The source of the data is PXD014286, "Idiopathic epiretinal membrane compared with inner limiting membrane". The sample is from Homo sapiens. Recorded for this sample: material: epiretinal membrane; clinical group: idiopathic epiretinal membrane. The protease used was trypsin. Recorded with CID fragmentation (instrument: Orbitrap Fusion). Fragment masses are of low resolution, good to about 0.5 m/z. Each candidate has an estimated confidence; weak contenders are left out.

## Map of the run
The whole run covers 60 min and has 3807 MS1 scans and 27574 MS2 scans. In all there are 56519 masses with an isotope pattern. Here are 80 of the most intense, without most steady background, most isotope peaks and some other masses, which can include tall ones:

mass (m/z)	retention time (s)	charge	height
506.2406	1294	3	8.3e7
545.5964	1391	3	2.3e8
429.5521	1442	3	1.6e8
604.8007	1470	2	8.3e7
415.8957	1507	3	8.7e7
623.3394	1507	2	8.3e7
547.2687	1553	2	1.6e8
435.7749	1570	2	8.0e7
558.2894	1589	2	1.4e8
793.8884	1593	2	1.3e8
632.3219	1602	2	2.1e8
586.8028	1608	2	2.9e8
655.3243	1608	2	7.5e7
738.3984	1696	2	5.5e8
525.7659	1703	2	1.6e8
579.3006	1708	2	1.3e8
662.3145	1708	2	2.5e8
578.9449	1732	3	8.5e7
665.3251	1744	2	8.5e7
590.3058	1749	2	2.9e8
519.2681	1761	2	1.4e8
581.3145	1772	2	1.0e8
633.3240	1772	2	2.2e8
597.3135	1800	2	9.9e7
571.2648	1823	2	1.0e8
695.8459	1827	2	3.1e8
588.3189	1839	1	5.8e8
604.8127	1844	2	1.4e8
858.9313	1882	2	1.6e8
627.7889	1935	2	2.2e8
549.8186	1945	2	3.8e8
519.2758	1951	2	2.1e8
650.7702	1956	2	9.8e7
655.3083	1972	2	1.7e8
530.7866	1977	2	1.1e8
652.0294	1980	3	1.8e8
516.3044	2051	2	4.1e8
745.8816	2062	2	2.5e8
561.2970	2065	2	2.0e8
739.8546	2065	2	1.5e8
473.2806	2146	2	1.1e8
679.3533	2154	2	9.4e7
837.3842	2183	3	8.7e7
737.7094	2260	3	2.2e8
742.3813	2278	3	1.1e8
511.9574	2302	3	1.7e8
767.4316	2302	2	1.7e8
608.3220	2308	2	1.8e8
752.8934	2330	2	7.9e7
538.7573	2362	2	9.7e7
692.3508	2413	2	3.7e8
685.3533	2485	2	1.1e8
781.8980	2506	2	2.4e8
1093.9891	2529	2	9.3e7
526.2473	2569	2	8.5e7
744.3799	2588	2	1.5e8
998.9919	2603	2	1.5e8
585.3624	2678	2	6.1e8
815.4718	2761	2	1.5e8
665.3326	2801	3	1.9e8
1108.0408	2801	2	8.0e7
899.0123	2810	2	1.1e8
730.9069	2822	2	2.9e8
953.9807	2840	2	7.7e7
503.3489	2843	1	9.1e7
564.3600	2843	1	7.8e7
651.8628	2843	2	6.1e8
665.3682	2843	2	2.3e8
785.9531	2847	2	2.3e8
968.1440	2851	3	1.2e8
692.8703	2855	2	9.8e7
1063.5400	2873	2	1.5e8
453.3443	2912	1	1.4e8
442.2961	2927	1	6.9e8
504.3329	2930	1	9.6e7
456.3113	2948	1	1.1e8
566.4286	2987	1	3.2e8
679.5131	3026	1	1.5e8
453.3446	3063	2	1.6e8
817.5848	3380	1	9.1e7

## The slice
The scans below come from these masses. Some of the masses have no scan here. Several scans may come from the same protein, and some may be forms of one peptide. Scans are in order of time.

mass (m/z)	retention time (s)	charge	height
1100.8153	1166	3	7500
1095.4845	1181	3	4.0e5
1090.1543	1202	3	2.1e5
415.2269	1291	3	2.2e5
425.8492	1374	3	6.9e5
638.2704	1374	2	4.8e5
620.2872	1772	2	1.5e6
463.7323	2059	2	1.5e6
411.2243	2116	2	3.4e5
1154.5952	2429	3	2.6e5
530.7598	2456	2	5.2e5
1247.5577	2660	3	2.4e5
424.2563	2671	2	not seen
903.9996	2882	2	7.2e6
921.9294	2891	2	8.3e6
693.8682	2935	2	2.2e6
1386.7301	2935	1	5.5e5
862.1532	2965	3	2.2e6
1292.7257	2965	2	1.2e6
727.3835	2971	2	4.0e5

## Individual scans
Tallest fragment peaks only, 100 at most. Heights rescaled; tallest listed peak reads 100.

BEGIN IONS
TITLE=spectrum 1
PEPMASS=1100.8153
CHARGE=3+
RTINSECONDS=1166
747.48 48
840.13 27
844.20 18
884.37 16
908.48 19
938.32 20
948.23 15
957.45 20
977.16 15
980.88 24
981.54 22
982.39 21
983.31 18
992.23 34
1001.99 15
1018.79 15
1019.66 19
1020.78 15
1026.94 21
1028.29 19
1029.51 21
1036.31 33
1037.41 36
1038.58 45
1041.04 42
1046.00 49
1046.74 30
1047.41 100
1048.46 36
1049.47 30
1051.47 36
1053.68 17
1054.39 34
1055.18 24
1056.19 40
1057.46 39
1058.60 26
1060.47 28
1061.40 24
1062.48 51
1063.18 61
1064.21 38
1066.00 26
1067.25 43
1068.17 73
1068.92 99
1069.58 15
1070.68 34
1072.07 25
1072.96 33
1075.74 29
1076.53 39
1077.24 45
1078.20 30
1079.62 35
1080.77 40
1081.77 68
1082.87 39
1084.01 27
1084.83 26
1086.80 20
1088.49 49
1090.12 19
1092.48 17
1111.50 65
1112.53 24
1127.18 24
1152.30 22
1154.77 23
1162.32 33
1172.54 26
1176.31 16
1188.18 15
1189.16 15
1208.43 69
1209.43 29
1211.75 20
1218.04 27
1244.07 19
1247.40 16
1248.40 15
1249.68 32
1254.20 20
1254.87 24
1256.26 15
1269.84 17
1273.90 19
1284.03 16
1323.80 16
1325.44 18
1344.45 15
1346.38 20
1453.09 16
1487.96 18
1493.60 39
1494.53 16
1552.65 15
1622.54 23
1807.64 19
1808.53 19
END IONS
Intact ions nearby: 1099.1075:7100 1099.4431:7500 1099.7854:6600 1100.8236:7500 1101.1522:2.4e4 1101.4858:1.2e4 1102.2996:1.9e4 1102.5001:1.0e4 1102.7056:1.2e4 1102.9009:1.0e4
Top hit: GP(+15.99)AGPP(+15.99)GGP(+15.99)GDKGDP(+15.99)GEDGQP(+15.99)GPDGPP(+15.99)GPAGTTGQR
Assignment confidence: 0.35
Protein: Collagen alpha-2(V) chain (COL5A2, P05997), if the peptide is right
Fragment assignments: 747.48 [y16^2] | 840.13 [y18^2 or b19^2] | 844.20 [y9] | 908.48 [b11] | 957.45 [y10] | 1036.31 [b12] | 1047.41 [y22^2] | 1054.39 [y11] | 1081.77 [y35^3] | 1111.50 [y12] | 1112.53 [y12 isotope] | 1172.54 [b26^2] | 1208.43 [b14] | 1209.43 [b14 isotope] | 1254.87 [y26^2] | 1453.09 [y31^2] | 1493.60 [y16] | 1494.53 [y16 isotope] | 1622.54 [b18] | 1807.64 [b20] | 1808.53 [b20 isotope]

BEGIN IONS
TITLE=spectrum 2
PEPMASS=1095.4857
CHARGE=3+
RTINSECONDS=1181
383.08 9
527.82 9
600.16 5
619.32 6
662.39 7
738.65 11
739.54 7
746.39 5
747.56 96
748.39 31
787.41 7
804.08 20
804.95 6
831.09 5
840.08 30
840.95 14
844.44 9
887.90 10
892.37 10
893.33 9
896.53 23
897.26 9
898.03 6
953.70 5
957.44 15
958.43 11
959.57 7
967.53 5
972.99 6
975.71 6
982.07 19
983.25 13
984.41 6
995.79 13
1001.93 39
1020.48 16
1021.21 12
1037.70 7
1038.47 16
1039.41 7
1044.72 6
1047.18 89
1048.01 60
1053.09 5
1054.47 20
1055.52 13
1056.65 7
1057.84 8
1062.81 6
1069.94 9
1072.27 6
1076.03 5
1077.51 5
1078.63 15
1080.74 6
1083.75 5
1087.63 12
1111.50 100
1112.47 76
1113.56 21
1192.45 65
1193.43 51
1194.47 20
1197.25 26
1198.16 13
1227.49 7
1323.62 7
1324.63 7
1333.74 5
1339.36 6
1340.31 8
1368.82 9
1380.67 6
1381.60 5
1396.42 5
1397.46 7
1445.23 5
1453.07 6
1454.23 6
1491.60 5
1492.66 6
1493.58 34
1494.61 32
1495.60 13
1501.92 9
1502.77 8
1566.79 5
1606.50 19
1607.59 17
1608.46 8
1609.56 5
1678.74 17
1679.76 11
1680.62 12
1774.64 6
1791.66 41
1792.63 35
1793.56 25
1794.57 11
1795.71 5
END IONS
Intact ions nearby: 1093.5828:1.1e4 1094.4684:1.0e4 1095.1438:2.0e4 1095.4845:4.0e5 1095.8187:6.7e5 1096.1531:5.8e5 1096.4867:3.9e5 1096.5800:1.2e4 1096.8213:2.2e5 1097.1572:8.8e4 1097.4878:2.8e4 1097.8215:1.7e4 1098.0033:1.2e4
Top hit: GPAGPP(+15.99)GGP(+15.99)GDKGDP(+15.99)GEDGQP(+15.99)GPDGPP(+15.99)GPAGTTGQR
Assignment confidence: 0.40
Protein: Collagen alpha-2(V) chain (COL5A2, P05997), if the peptide is right
Fragment assignments: 527.82 [y11^2] | 619.32 [y6] | 662.39 [y14^2] | 746.39 [b17^2] | 747.56 [y16^2] | 787.41 [y8] | 804.08 [b18^2] | 840.08 [y18^2] | 844.44 [y9] | 892.37 [b11] | 896.53 [b20^2] | 897.26 [y19^2] | 957.44 [y10] | 958.43 [y10 isotope] | 1020.48 [b12 or y33^3] | 1047.18 [y22^2] | 1054.47 [y11] | 1055.52 [y11 isotope] | 1077.51 [b13] | 1087.63 [b24^2] | 1111.50 [y12] | 1112.47 [y12 isotope] | 1192.45 [b14] | 1193.43 [b14 isotope] | 1197.25 [y25^2] | 1323.62 [y14] | 1333.74 [b30^2] | 1380.67 [y15] | 1381.60 [y15 isotope] | 1453.07 [y31^2] | 1492.66 [y32-H2O^2] | 1493.58 [y16] | 1494.61 [y16 isotope] | 1501.92 [y32^2] | 1606.50 [b18] | 1607.59 [b18 isotope] | 1678.74 [y18] | 1679.76 [y18 isotope] | 1774.64 [b20-NH3] | 1791.66 [b20] | 1792.63 [b20 isotope]

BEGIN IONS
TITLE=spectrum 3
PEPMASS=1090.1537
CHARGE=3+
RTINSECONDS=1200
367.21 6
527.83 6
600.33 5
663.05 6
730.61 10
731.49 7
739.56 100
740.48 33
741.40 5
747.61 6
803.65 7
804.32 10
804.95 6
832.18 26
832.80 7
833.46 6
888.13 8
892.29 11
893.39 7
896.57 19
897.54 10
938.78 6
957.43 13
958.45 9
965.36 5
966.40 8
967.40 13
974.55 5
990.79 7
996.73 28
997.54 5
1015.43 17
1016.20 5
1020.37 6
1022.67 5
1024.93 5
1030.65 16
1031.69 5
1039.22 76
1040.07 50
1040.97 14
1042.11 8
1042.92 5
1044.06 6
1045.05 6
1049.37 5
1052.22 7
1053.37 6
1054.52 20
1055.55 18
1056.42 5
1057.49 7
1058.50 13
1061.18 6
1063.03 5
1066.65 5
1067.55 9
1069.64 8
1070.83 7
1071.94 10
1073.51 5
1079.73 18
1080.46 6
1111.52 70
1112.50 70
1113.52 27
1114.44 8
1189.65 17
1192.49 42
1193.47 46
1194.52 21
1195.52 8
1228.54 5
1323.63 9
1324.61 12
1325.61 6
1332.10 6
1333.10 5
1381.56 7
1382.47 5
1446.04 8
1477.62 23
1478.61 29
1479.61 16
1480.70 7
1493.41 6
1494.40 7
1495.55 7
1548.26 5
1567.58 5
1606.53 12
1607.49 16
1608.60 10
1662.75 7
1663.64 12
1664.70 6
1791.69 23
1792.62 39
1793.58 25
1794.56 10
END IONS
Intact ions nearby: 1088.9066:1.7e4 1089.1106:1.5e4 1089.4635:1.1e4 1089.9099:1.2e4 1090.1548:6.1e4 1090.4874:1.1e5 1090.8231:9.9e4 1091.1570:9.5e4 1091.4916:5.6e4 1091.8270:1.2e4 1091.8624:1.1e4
Top hit: GPAGPP(+15.99)GGP(+15.99)GDKGDP(+15.99)GEDGQPGPDGPPGP(+15.99)AGTTGQR
Assignment confidence: 0.25
Next best: GPAGP(+15.99)P(+15.99)GGPGDKGDP(+15.99)GEDGQPGPDGPP(+15.99)GPAGTTGQR (0.10)
The doubt is over which residue is modified.
Protein: Collagen alpha-2(V) chain (COL5A2, P05997), if the peptide is right
Fragment assignments for the first candidate: 527.83 [y11^2] | 739.56 [y16^2] | 804.32 [b18^2] | 832.18 [y18^2 or b19^2] | 892.29 [b11] | 893.39 [b11 isotope] | 896.57 [b20^2] | 957.43 [y10] | 958.45 [y10 isotope] | 1015.43 [y33^3] | 1020.37 [b12] | 1039.22 [y22^2] | 1054.52 [y11] | 1079.73 [b24^2] | 1111.52 [y12] | 1192.49 [b14] | 1323.63 [y14] | 1446.04 [b33-H2O^2] | 1477.62 [y16] | 1606.53 [y35^2 or b18] | 1662.75 [y18] | 1663.64 [b19] | 1664.70 [b19 isotope] | 1791.69 [b20]

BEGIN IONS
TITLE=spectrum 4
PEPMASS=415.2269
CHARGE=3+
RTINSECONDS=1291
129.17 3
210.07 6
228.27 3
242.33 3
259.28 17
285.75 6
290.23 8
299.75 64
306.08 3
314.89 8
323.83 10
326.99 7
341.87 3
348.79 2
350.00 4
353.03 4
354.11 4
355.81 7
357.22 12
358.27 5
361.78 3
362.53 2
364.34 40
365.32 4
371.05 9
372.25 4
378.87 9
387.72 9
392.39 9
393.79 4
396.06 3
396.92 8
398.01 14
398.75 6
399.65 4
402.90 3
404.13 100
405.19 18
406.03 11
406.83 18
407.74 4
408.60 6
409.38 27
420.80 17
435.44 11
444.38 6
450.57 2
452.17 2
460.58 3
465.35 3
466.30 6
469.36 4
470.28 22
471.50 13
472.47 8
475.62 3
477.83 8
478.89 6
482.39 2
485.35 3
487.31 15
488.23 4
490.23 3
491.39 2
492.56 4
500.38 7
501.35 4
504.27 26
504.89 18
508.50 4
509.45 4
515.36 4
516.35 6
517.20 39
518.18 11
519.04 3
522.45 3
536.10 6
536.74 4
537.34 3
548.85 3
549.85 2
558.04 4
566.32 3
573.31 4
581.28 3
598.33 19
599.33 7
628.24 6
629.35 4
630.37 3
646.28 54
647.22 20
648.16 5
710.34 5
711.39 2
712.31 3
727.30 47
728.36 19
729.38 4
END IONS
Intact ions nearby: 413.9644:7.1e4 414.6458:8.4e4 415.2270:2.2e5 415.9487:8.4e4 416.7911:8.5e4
Top hit: KVELQELNDR
Assignment confidence: 0.99
Protein: Vimentin (VIM, P08670) (or a close relative)
Fragment assignments: 259.28 [y4^2] | 299.75 [b5^2] | 323.83 [y5^2] | 357.22 [b3] | 364.34 [b6^2] | 387.72 [y6^2] | 404.13 [y3] | 405.19 [y3 isotope] | 409.38 [p-H2O^3] | 420.80 [b7^2] | 470.28 [b4] | 517.20 [y4] | 518.18 [y4 isotope] | 598.33 [b5] | 599.33 [b5 isotope] | 646.28 [y5] | 647.22 [y5 isotope] | 727.30 [b6] | 728.36 [b6 isotope]

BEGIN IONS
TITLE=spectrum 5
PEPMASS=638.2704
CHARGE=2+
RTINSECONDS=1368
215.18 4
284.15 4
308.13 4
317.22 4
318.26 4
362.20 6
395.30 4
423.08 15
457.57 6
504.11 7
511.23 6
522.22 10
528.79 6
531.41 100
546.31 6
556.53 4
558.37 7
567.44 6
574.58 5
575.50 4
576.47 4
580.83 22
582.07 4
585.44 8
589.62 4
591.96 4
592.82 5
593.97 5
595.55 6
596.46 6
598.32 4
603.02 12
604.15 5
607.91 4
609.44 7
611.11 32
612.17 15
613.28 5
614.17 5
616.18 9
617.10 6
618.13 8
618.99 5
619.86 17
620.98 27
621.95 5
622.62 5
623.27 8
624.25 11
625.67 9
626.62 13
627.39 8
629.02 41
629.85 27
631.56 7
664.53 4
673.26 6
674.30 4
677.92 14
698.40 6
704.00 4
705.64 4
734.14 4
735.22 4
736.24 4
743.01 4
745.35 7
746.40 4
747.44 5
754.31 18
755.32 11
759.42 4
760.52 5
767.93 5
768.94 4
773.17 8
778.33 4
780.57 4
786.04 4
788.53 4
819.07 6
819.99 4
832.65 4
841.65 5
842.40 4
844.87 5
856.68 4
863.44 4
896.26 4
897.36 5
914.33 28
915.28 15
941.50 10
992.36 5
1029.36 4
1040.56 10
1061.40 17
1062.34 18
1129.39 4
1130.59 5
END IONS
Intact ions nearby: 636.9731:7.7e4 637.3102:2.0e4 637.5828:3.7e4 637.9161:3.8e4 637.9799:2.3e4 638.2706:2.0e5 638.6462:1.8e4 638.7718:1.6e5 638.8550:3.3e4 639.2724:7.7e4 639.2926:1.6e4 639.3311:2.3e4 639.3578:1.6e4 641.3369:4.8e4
Top hit: DVFC(+57.02)DPEEHK
Assignment confidence: 0.99
Protein: Opticin (OPTC, Q9UBM4)
Fragment assignments: 215.18 [b2] | 284.15 [y2] | 362.20 [b3] | 504.11 [b4-H2O] | 522.22 [b4] | 531.41 [y8^2] | 580.83 [y9^2] | 629.02 [p-H2O^2] | 734.14 [b6] | 754.31 [y6] | 755.32 [y6 isotope] | 863.44 [b7] | 897.36 [y7-NH3] | 914.33 [y7] | 915.28 [y7 isotope] | 992.36 [b8] | 1061.40 [y8] | 1129.39 [b9]

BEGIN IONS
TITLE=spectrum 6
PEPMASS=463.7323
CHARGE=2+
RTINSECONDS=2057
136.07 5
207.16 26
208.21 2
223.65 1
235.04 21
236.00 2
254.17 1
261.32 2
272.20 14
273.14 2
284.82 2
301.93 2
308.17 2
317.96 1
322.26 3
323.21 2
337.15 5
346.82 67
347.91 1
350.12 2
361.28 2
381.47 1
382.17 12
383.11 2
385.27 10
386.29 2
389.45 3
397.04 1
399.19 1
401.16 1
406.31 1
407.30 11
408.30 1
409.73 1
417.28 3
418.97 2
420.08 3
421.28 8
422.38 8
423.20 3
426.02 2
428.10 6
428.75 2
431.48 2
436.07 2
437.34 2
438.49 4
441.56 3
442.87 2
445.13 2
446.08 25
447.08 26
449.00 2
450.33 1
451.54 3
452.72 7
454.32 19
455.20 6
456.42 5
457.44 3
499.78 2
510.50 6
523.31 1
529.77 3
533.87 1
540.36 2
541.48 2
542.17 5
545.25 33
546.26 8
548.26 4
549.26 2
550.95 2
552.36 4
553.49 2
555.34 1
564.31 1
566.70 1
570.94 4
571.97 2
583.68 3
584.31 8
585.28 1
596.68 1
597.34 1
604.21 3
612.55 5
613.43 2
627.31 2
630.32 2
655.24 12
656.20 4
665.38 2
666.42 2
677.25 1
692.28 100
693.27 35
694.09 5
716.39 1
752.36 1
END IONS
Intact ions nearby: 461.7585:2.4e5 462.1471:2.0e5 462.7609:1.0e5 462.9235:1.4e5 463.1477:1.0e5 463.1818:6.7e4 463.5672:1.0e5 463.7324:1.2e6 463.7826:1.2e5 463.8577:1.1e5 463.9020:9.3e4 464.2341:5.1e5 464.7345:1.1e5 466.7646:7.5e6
Top hit: AYFC(+57.02)LPR
Assignment confidence: 0.99
Protein: Opticin (OPTC, Q9UBM4)
Fragment assignments: 136.07 [imm Y] | 207.16 [a2] | 235.04 [b2] | 272.20 [y2] | 346.82 [y5^2] | 382.17 [b3] | 383.11 [b3 isotope] | 385.27 [y3] | 386.29 [y3 isotope] | 542.17 [b4] | 545.25 [y4] | 546.26 [y4 isotope] | 655.24 [b5] | 656.20 [b5 isotope] | 692.28 [y5] | 693.27 [y5 isotope]

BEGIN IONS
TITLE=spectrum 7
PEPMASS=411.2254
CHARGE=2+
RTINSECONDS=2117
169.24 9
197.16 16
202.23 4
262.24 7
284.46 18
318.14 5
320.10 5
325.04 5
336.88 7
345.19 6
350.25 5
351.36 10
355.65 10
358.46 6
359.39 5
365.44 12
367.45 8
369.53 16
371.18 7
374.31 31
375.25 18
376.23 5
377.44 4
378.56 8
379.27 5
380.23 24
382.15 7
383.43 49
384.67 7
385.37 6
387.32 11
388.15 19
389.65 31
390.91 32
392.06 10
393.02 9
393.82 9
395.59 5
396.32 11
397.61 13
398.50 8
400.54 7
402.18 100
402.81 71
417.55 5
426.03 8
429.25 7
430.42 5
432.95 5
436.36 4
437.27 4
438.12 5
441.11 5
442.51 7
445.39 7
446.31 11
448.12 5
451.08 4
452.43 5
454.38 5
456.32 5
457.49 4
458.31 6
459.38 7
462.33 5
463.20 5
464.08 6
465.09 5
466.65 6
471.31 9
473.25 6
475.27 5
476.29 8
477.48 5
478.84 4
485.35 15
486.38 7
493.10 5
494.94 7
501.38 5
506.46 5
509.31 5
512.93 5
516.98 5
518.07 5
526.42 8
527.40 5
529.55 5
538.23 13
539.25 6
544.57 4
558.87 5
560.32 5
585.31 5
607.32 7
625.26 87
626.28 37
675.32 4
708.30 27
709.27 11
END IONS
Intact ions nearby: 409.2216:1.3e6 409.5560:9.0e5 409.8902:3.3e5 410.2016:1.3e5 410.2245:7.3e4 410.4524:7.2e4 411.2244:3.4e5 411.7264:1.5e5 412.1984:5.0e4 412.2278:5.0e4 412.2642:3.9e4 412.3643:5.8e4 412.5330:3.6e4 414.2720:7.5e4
Top hit: IAVFEDK
Assignment confidence: 0.90
Protein: Low-density lipoprotein receptor-related protein 8 (LRP8, Q14114) (or a close relative)
Fragment assignments: 262.24 [y2] | 390.91 [y3] | 392.06 [y3 isotope] | 402.18 [p-H2O^2] | 538.23 [y4] | 560.32 [b5] | 675.32 [b6] | 708.30 [y6] | 709.27 [y6 isotope]

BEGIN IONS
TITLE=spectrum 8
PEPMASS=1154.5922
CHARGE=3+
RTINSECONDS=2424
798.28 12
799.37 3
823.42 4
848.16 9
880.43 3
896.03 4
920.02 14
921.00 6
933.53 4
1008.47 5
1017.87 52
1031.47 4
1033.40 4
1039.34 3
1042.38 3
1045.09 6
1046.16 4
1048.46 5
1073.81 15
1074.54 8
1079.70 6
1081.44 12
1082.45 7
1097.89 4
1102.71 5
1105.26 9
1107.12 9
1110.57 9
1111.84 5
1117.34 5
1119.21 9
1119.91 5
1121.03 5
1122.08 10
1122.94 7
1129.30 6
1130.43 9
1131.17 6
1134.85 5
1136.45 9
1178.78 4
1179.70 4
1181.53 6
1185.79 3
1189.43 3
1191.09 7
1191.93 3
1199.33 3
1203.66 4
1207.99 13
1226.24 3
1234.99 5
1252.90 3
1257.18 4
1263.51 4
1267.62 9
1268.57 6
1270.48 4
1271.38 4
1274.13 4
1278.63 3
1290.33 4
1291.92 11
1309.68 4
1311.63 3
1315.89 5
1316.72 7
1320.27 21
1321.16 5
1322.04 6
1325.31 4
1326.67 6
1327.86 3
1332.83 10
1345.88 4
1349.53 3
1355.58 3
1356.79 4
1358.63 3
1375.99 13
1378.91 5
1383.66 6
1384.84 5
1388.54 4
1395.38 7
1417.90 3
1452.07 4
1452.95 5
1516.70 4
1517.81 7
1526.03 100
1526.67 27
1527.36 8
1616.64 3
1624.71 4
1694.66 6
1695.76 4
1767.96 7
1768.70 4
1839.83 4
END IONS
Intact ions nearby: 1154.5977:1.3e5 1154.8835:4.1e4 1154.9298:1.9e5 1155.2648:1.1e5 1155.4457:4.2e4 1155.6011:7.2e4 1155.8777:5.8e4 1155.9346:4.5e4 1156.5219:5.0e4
Top hit: GPSGIP(+15.99)GLQGPAGPIGP(+15.99)QGLP(+15.99)GLKGEP(+15.99)GLP(+15.99)GPP(+15.99)GEGR
Assignment confidence: 0.35
Protein: Collagen alpha-2(VIII) chain (COL8A2, P25067), if the peptide is right
Fragment assignments: 798.28 [y8] | 799.37 [y8 isotope] | 823.42 [b9] | 1017.87 [y32^3] | 1048.46 [b12] | 1073.81 [y22^2] | 1081.44 [y11] | 1082.45 [y11 isotope] | 1105.26 [b13] | 1130.43 [y23^2] | 1207.99 [y25^2] | 1267.62 [y13] | 1268.57 [y13 isotope] | 1291.92 [y27^2] | 1320.27 [y28^2] | 1332.83 [b29^2] | 1526.03 [y32^2]

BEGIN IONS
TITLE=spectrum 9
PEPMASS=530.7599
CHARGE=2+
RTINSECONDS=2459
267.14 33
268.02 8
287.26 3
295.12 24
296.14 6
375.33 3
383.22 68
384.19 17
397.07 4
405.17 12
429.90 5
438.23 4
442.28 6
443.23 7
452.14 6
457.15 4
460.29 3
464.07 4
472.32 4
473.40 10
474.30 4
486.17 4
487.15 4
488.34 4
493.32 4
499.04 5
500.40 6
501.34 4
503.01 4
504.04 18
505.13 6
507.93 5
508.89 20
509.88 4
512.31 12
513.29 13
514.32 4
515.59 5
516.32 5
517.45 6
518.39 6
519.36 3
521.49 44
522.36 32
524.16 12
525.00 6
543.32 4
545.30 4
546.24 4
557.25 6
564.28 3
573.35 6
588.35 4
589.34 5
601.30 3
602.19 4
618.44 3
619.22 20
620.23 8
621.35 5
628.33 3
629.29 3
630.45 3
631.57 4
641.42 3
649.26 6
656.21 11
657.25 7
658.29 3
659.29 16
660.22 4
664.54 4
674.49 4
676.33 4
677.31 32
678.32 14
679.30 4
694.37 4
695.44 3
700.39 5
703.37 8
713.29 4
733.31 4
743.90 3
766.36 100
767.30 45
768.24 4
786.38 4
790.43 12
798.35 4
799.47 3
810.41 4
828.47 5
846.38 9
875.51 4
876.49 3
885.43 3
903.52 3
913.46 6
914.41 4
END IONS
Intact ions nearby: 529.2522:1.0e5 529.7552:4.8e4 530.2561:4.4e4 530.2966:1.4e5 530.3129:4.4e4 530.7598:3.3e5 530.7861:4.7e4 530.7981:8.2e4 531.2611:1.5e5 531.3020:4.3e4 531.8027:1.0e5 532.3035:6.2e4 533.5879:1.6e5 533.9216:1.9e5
Top hit: FFFDVGSNK
Assignment confidence: 0.99
Protein: Transcriptional activator protein Pur-alpha (PURA, Q00577)
Fragment assignments: 267.14 [a2] | 295.12 [b2] | 405.17 [y4] | 486.17 [y5-H2O] | 487.15 [y5-NH3] | 521.49 [p-H2O^2] | 557.25 [b4] | 602.19 [y6-NH3] | 619.22 [y6] | 620.23 [y6 isotope] | 656.21 [b5] | 713.29 [b6] | 766.36 [y7] | 767.30 [y7 isotope] | 913.46 [y8]

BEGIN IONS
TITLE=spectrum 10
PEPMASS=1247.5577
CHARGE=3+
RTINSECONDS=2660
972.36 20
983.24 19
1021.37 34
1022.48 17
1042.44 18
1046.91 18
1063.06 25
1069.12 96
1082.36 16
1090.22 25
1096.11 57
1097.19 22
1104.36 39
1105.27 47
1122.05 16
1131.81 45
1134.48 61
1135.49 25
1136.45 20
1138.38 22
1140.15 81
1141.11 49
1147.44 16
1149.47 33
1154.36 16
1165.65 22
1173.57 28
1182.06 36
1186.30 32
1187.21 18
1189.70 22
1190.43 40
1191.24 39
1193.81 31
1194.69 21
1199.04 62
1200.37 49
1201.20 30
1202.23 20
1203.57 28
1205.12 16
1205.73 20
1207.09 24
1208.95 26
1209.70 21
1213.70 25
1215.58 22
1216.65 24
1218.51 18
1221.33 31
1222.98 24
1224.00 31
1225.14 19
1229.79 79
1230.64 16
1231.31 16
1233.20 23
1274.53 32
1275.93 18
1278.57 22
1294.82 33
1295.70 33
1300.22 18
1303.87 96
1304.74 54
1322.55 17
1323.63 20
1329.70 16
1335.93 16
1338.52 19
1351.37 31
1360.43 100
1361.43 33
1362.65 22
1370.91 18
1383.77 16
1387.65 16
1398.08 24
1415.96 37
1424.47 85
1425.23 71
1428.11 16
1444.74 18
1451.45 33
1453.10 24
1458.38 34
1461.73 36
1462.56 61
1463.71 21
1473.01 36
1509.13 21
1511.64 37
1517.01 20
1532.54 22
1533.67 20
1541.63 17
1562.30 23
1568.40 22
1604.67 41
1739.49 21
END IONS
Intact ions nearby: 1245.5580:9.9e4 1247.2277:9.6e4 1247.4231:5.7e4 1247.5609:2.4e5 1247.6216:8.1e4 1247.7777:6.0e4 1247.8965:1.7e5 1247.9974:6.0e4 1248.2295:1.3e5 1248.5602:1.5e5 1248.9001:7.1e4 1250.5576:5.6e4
Top hit: AAC(+57.02)EQLHQQQQQQQEETAAATLLLQ(+0.98)GEEEGEED
Assignment confidence: 0.35
Next best: AAC(+57.02)EQLHQQQQQQQEETAAATLLLQGEEEGEED via the M+1 peak (0.05); AAC(+57.02)EQLHQQQQ(+0.98)QQQEETAAATLLLQGEEEGEED (0.05); AAC(+57.02)EQLHQQQQQ(+0.98)QQEETAAATLLLQGEEEGEED (0.05)
Protein: Transcriptional activator protein Pur-alpha (PURA, Q00577), if the peptide is right
Fragment assignments for the first candidate: 983.24 [b16^2] | 1069.12 [b18^2] | 1104.36 [b19^2] | 1140.15 [b20^2] | 1190.43 [b21^2] | 1303.87 [b23^2] | 1322.55 [b11] | 1360.43 [b24^2] | 1453.10 [b26^2] | 1462.56 [y13] | 1463.71 [y13 isotope] | 1604.67 [y15]

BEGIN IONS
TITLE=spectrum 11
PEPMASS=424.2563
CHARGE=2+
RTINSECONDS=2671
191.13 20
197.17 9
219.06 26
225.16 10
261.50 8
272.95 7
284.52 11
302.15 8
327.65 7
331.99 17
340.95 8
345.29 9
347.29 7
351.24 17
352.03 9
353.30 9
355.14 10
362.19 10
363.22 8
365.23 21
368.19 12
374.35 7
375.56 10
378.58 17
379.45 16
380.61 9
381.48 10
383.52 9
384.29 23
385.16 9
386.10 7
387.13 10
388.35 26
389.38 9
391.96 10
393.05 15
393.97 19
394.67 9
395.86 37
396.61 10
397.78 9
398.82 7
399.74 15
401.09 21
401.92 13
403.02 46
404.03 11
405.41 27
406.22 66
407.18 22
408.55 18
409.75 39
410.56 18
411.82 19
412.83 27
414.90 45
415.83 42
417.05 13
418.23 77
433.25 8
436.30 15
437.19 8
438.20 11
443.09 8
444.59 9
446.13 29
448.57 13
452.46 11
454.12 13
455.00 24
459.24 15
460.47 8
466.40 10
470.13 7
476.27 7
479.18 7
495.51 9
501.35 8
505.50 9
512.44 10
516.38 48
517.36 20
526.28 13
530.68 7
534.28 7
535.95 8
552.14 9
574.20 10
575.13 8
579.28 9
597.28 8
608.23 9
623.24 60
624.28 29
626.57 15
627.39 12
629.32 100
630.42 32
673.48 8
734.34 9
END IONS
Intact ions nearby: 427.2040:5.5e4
Top hit: AFIVELR
Assignment confidence: 0.50
Protein: Mitogen-activated protein kinase kinase kinase 7 (MAP3K7, O43318), if the peptide is right
Fragment assignments: 191.13 [a2] | 219.06 [b2] | 414.90 [p-H2O^2] | 516.38 [y4] | 517.36 [y4 isotope] | 629.32 [y5] | 630.42 [y5 isotope] | 673.48 [b6]

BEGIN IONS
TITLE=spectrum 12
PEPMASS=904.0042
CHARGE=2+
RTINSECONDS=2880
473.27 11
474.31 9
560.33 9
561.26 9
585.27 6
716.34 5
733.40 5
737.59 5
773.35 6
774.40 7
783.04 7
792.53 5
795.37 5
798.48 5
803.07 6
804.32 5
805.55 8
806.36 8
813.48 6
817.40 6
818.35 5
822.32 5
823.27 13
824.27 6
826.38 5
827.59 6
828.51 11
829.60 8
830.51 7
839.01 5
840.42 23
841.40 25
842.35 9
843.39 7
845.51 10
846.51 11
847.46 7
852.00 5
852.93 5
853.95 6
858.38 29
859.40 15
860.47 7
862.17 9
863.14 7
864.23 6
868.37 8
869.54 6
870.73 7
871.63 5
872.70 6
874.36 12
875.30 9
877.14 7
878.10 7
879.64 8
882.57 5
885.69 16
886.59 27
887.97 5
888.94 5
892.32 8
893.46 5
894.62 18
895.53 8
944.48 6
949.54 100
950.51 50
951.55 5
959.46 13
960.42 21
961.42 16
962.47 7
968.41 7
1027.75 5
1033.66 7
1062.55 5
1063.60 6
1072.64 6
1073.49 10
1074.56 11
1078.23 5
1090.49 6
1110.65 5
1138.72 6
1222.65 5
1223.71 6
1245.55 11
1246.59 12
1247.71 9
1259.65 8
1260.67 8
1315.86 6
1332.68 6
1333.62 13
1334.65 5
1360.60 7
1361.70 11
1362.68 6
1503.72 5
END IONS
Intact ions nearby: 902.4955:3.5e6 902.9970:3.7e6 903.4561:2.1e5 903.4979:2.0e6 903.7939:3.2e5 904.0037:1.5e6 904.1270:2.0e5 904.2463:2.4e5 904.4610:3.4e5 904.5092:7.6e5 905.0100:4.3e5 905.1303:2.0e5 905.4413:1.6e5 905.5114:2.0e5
Top hit: SDNLLDSIPGPLPLSLR
Assignment confidence: 0.90
Protein: Opticin (OPTC, Q9UBM4)
Fragment assignments: 585.27 [y5] | 795.37 [y7] | 840.42 [b8-H2O] | 841.40 [b8-NH3] | 842.35 [b8-NH3 isotope] | 858.38 [b8] | 859.40 [b8 isotope] | 949.54 [y9] | 950.51 [y9 isotope] | 1062.55 [y10] | 1222.65 [b12]

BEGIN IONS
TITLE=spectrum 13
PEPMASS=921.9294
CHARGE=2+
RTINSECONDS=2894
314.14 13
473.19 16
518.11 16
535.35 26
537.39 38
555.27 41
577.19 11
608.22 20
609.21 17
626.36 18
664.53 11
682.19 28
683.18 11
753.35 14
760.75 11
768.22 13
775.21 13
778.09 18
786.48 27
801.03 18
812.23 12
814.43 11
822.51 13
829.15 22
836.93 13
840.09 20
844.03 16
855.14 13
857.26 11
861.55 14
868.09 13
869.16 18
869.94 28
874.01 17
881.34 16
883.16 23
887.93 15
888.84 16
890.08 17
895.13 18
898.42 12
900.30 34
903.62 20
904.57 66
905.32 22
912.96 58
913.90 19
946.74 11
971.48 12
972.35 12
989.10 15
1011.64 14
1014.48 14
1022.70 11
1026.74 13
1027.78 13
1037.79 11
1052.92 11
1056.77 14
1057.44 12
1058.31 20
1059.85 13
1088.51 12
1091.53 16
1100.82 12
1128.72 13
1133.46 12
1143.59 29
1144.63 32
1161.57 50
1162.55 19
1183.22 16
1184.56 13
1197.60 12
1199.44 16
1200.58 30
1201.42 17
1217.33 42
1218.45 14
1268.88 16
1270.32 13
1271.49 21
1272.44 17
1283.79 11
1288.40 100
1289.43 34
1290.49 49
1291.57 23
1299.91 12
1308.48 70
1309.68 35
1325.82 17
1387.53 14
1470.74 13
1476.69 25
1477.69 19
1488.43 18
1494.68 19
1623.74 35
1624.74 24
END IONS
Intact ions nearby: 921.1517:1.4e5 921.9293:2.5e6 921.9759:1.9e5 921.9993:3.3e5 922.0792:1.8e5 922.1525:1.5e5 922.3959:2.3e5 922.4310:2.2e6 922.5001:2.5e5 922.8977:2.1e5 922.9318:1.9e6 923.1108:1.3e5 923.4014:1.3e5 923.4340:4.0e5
Top hit: VAALTVAC(+57.02)NNFFWENS
Assignment confidence: 0.99
Protein: Protein S100-A1 (S100A1, P23297)
Fragment assignments: 518.11 [y4-NH3] | 537.39 [b6-H2O] | 555.27 [b6] | 608.22 [b7-H2O] | 626.36 [b7] | 682.19 [y5] | 683.18 [y5 isotope] | 786.48 [b8] | 812.23 [y6-NH3] | 829.15 [y6] | 900.30 [b9] | 912.96 [p-H2O^2] | 1014.48 [b10] | 1057.44 [y8] | 1161.57 [b11] | 1162.55 [b11 isotope] | 1217.33 [y9] | 1218.45 [y9 isotope] | 1288.40 [y10] | 1289.43 [y10 isotope] | 1290.49 [b12-H2O] | 1308.48 [b12] | 1387.53 [y11] | 1476.69 [b13-H2O] | 1477.69 [b13-H2O isotope] | 1488.43 [y12] | 1494.68 [b13] | 1623.74 [b14] | 1624.74 [b14 isotope]

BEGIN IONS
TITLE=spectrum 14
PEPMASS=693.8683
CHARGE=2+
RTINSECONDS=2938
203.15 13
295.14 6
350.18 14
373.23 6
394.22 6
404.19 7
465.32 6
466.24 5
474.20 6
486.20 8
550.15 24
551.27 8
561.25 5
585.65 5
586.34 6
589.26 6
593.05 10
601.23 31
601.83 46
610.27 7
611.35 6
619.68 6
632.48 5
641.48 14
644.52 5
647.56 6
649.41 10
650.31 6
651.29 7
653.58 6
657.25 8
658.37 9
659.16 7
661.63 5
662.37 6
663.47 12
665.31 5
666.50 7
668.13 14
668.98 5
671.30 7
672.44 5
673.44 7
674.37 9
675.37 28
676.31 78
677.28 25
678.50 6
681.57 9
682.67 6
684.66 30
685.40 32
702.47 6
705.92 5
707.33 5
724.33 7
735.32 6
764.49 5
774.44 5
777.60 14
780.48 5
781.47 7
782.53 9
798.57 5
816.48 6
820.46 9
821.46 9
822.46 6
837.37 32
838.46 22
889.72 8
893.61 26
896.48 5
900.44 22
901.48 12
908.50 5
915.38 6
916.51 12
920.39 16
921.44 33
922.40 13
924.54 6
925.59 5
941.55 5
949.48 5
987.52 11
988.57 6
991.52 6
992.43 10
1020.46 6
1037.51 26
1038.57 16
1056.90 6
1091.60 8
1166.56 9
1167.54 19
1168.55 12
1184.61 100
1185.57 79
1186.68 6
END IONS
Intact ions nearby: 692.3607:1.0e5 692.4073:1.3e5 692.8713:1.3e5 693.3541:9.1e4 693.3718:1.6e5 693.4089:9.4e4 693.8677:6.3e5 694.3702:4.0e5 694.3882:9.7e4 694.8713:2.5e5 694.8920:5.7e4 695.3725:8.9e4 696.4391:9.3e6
Top hit: LDGNPINLSLFPS
Assignment confidence: 0.99
Protein: Opticin (OPTC, Q9UBM4)
Fragment assignments: 203.15 [y2] | 350.18 [y3] | 550.15 [y5] | 551.27 [y5 isotope] | 610.27 [b6] | 663.47 [y6] | 684.66 [p-H2O^2] | 707.33 [b7-NH3] | 724.33 [b7] | 777.60 [y7] | 820.46 [b8-NH3] | 837.37 [b8] | 838.46 [b8 isotope] | 924.54 [b9] | 987.52 [y9] | 988.57 [y9 isotope] | 1020.46 [b10-NH3] | 1037.51 [b10] | 1038.57 [b10 isotope] | 1166.56 [b11-H2O] | 1167.54 [b11-NH3] | 1168.55 [b11-NH3 isotope] | 1184.61 [b11] | 1185.57 [b11 isotope]

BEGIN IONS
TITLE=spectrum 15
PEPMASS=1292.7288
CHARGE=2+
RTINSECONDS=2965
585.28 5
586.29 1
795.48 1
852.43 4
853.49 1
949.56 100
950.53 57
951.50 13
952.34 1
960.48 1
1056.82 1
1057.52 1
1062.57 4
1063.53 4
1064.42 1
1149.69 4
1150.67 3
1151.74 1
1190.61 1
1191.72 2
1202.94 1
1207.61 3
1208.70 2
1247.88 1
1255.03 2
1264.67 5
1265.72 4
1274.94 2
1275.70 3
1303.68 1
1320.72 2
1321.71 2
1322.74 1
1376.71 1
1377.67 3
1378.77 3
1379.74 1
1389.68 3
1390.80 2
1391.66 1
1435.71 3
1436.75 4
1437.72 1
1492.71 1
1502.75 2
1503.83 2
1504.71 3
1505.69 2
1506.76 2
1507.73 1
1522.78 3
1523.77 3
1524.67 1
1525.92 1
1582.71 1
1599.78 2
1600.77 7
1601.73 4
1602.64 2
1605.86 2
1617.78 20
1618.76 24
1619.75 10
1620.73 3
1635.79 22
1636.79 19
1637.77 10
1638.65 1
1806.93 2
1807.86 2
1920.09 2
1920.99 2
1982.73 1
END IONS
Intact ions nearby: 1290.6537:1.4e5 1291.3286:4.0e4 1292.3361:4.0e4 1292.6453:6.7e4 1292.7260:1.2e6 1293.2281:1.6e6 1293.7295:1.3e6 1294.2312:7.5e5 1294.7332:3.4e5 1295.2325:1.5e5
Compared with scan 12, the neutral mass is about 777.45 Da heavier. Shared peaks include that scan's y5, y7, y9 and y10. Moved by the same mass: scan 12's b8 to 1635.79 (b14 here).
Top hit: LQFLYLSDNLLDSIPGPLPLSLR
Assignment confidence: 0.90
Protein: Opticin (OPTC, Q9UBM4)
Fragment assignments: 585.28 [y5] | 586.29 [y5 isotope] | 795.48 [y7] | 852.43 [y8] | 853.49 [y8 isotope] | 949.56 [y9] | 950.53 [y9 isotope] | 1062.57 [y10] | 1149.69 [y11] | 1150.67 [y11 isotope] | 1207.61 [b10] | 1208.70 [b10 isotope] | 1264.67 [y12] | 1265.72 [y12 isotope] | 1320.72 [b11] | 1321.71 [b11 isotope] | 1377.67 [y13] | 1378.77 [y13 isotope] | 1435.71 [b12] | 1504.71 [b13-H2O] | 1522.78 [b13] | 1523.77 [b13 isotope] | 1617.78 [b14-H2O] | 1618.76 [b14-NH3] | 1619.75 [b14-NH3 isotope] | 1635.79 [b14] | 1636.79 [b14 isotope]

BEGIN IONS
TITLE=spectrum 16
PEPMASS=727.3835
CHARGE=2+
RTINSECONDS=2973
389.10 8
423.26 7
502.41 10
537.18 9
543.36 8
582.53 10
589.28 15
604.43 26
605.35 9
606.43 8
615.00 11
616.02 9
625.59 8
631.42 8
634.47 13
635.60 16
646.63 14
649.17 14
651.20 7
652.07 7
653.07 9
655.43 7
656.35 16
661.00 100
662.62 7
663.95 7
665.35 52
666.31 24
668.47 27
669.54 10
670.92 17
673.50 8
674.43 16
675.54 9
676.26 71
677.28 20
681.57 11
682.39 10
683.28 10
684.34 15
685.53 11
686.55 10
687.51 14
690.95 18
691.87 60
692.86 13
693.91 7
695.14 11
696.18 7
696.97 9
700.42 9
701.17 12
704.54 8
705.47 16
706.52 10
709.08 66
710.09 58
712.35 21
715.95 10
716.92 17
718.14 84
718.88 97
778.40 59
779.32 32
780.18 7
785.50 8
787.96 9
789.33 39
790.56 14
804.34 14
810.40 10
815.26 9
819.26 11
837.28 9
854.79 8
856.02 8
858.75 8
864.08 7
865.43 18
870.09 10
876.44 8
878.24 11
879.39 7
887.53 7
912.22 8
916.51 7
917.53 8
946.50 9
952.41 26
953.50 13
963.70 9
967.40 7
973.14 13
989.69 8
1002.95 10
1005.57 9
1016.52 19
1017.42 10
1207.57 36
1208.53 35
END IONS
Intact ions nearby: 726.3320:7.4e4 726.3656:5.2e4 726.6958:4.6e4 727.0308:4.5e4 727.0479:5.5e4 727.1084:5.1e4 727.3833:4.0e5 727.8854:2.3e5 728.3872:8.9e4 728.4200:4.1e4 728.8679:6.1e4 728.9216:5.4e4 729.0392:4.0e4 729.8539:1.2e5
Top hit: LQFLYLSDNLLD
Assignment confidence: 0.99
Protein: Opticin (OPTC, Q9UBM4)
Fragment assignments: 389.10 [b3] | 589.28 [y5] | 665.35 [b5] | 666.31 [b5 isotope] | 676.26 [y6] | 677.28 [y6 isotope] | 718.14 [p-H2O^2] | 778.40 [b6] | 779.32 [b6 isotope] | 789.33 [y7] | 865.43 [b7] | 952.41 [y8] | 953.50 [y8 isotope] | 1207.57 [b10]

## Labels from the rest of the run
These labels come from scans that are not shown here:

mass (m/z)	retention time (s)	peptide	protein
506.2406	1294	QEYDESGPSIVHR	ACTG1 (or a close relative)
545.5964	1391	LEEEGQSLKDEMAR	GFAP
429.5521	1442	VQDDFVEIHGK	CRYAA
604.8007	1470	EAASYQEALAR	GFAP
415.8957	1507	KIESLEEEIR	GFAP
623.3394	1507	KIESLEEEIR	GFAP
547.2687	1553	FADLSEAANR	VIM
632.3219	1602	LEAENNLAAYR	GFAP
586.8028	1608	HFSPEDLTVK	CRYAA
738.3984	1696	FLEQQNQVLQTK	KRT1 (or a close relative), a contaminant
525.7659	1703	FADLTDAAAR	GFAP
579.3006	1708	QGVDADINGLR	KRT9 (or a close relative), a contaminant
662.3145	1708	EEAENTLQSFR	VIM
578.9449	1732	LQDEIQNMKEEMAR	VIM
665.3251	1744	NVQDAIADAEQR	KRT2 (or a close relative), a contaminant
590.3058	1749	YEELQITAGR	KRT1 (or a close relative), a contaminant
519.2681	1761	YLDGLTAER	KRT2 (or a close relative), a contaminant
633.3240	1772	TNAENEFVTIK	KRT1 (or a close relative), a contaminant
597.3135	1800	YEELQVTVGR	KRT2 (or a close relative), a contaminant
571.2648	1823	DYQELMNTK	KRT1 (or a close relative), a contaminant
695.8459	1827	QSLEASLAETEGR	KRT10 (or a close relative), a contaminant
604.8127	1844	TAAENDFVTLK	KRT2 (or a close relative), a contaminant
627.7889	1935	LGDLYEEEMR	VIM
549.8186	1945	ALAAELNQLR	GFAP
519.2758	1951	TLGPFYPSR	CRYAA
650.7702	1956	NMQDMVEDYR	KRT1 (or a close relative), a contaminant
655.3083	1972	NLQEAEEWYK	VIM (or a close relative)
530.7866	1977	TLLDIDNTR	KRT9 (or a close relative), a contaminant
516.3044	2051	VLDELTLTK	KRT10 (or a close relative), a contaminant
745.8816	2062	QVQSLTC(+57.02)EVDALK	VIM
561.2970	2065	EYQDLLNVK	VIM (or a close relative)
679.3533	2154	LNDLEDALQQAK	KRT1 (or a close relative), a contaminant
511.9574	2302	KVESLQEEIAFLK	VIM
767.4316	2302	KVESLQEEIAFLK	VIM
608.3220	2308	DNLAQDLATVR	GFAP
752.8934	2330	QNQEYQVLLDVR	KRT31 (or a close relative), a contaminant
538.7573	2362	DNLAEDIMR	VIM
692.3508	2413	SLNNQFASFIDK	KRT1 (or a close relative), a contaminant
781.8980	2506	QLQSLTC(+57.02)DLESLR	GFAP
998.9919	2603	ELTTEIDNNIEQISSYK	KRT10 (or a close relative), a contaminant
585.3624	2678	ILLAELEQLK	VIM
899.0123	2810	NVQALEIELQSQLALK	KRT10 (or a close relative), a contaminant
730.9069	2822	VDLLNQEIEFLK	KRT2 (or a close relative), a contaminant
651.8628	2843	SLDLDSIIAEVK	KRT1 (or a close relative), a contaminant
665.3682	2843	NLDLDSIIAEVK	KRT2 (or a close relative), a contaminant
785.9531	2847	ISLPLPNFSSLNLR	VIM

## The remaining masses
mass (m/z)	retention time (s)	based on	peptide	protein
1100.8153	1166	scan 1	GP(+15.99)AGPP(+15.99)GGP(+15.99)GDKGDP(+15.99)GEDGQP(+15.99)GPDGPP(+15.99)GPAGTTGQR (only a guess)	COL5A2, if the peptide is right
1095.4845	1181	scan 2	GPAGPP(+15.99)GGP(+15.99)GDKGDP(+15.99)GEDGQP(+15.99)GPDGPP(+15.99)GPAGTTGQR (only a guess)	COL5A2, if the peptide is right
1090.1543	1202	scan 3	GPAGPP(+15.99)GGP(+15.99)GDKGDP(+15.99)GEDGQPGPDGPPGP(+15.99)AGTTGQR (only a guess)	COL5A2, if the peptide is right
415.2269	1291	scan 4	KVELQELNDR	VIM (or a close relative)
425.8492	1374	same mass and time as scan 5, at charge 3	DVFC(+57.02)DPEEHK	OPTC
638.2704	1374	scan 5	DVFC(+57.02)DPEEHK	OPTC
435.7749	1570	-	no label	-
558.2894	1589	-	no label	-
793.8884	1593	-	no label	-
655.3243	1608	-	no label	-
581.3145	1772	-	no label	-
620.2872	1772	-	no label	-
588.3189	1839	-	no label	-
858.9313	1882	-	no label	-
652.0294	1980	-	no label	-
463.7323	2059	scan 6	AYFC(+57.02)LPR	OPTC
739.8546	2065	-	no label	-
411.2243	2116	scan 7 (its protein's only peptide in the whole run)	IAVFEDK	LRP8 (or a close relative) (rests on one peptide)
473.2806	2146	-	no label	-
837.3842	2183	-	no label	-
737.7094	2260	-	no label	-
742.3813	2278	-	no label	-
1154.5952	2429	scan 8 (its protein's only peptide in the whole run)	GPSGIP(+15.99)GLQGPAGPIGP(+15.99)QGLP(+15.99)GLKGEP(+15.99)GLP(+15.99)GPP(+15.99)GEGR (only a guess)	COL8A2, if the peptide is right (rests on one peptide)
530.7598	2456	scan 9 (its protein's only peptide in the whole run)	FFFDVGSNK	PURA (rests on one peptide)
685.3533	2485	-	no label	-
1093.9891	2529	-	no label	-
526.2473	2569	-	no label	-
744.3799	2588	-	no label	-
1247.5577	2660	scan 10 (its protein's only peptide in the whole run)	AAC(+57.02)EQLHQQQQQQQEETAAATLLLQ(+0.98)GEEEGEED (only a guess)	PURA, if the peptide is right (rests on one peptide)
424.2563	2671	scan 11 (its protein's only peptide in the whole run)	AFIVELR (uncertain)	MAP3K7, if the peptide is right (rests on one peptide)
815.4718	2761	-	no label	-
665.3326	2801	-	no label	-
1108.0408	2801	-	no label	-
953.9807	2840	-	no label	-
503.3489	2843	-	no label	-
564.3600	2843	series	likely an ethoxylated polymer, one of a series 44.026 Da apart in neutral mass	-
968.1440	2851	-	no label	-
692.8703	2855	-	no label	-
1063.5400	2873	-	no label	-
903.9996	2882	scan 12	SDNLLDSIPGPLPLSLR	OPTC
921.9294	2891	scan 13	VAALTVAC(+57.02)NNFFWENS	S100A1
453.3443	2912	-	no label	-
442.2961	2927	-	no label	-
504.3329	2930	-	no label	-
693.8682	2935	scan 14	LDGNPINLSLFPS	OPTC
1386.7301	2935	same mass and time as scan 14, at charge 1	LDGNPINLSLFPS	OPTC
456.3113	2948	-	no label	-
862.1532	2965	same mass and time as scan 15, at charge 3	LQFLYLSDNLLDSIPGPLPLSLR	OPTC
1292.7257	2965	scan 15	LQFLYLSDNLLDSIPGPLPLSLR	OPTC
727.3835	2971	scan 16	LQFLYLSDNLLD	OPTC
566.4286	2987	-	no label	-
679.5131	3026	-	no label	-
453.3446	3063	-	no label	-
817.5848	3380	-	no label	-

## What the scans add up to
- Scans 5, 6, 12, 14, 15 and 16: 6 peptides of Opticin (OPTC, Q9UBM4). These scans cover residues 249-271, 286-295 and 306-325 of its 332 residues.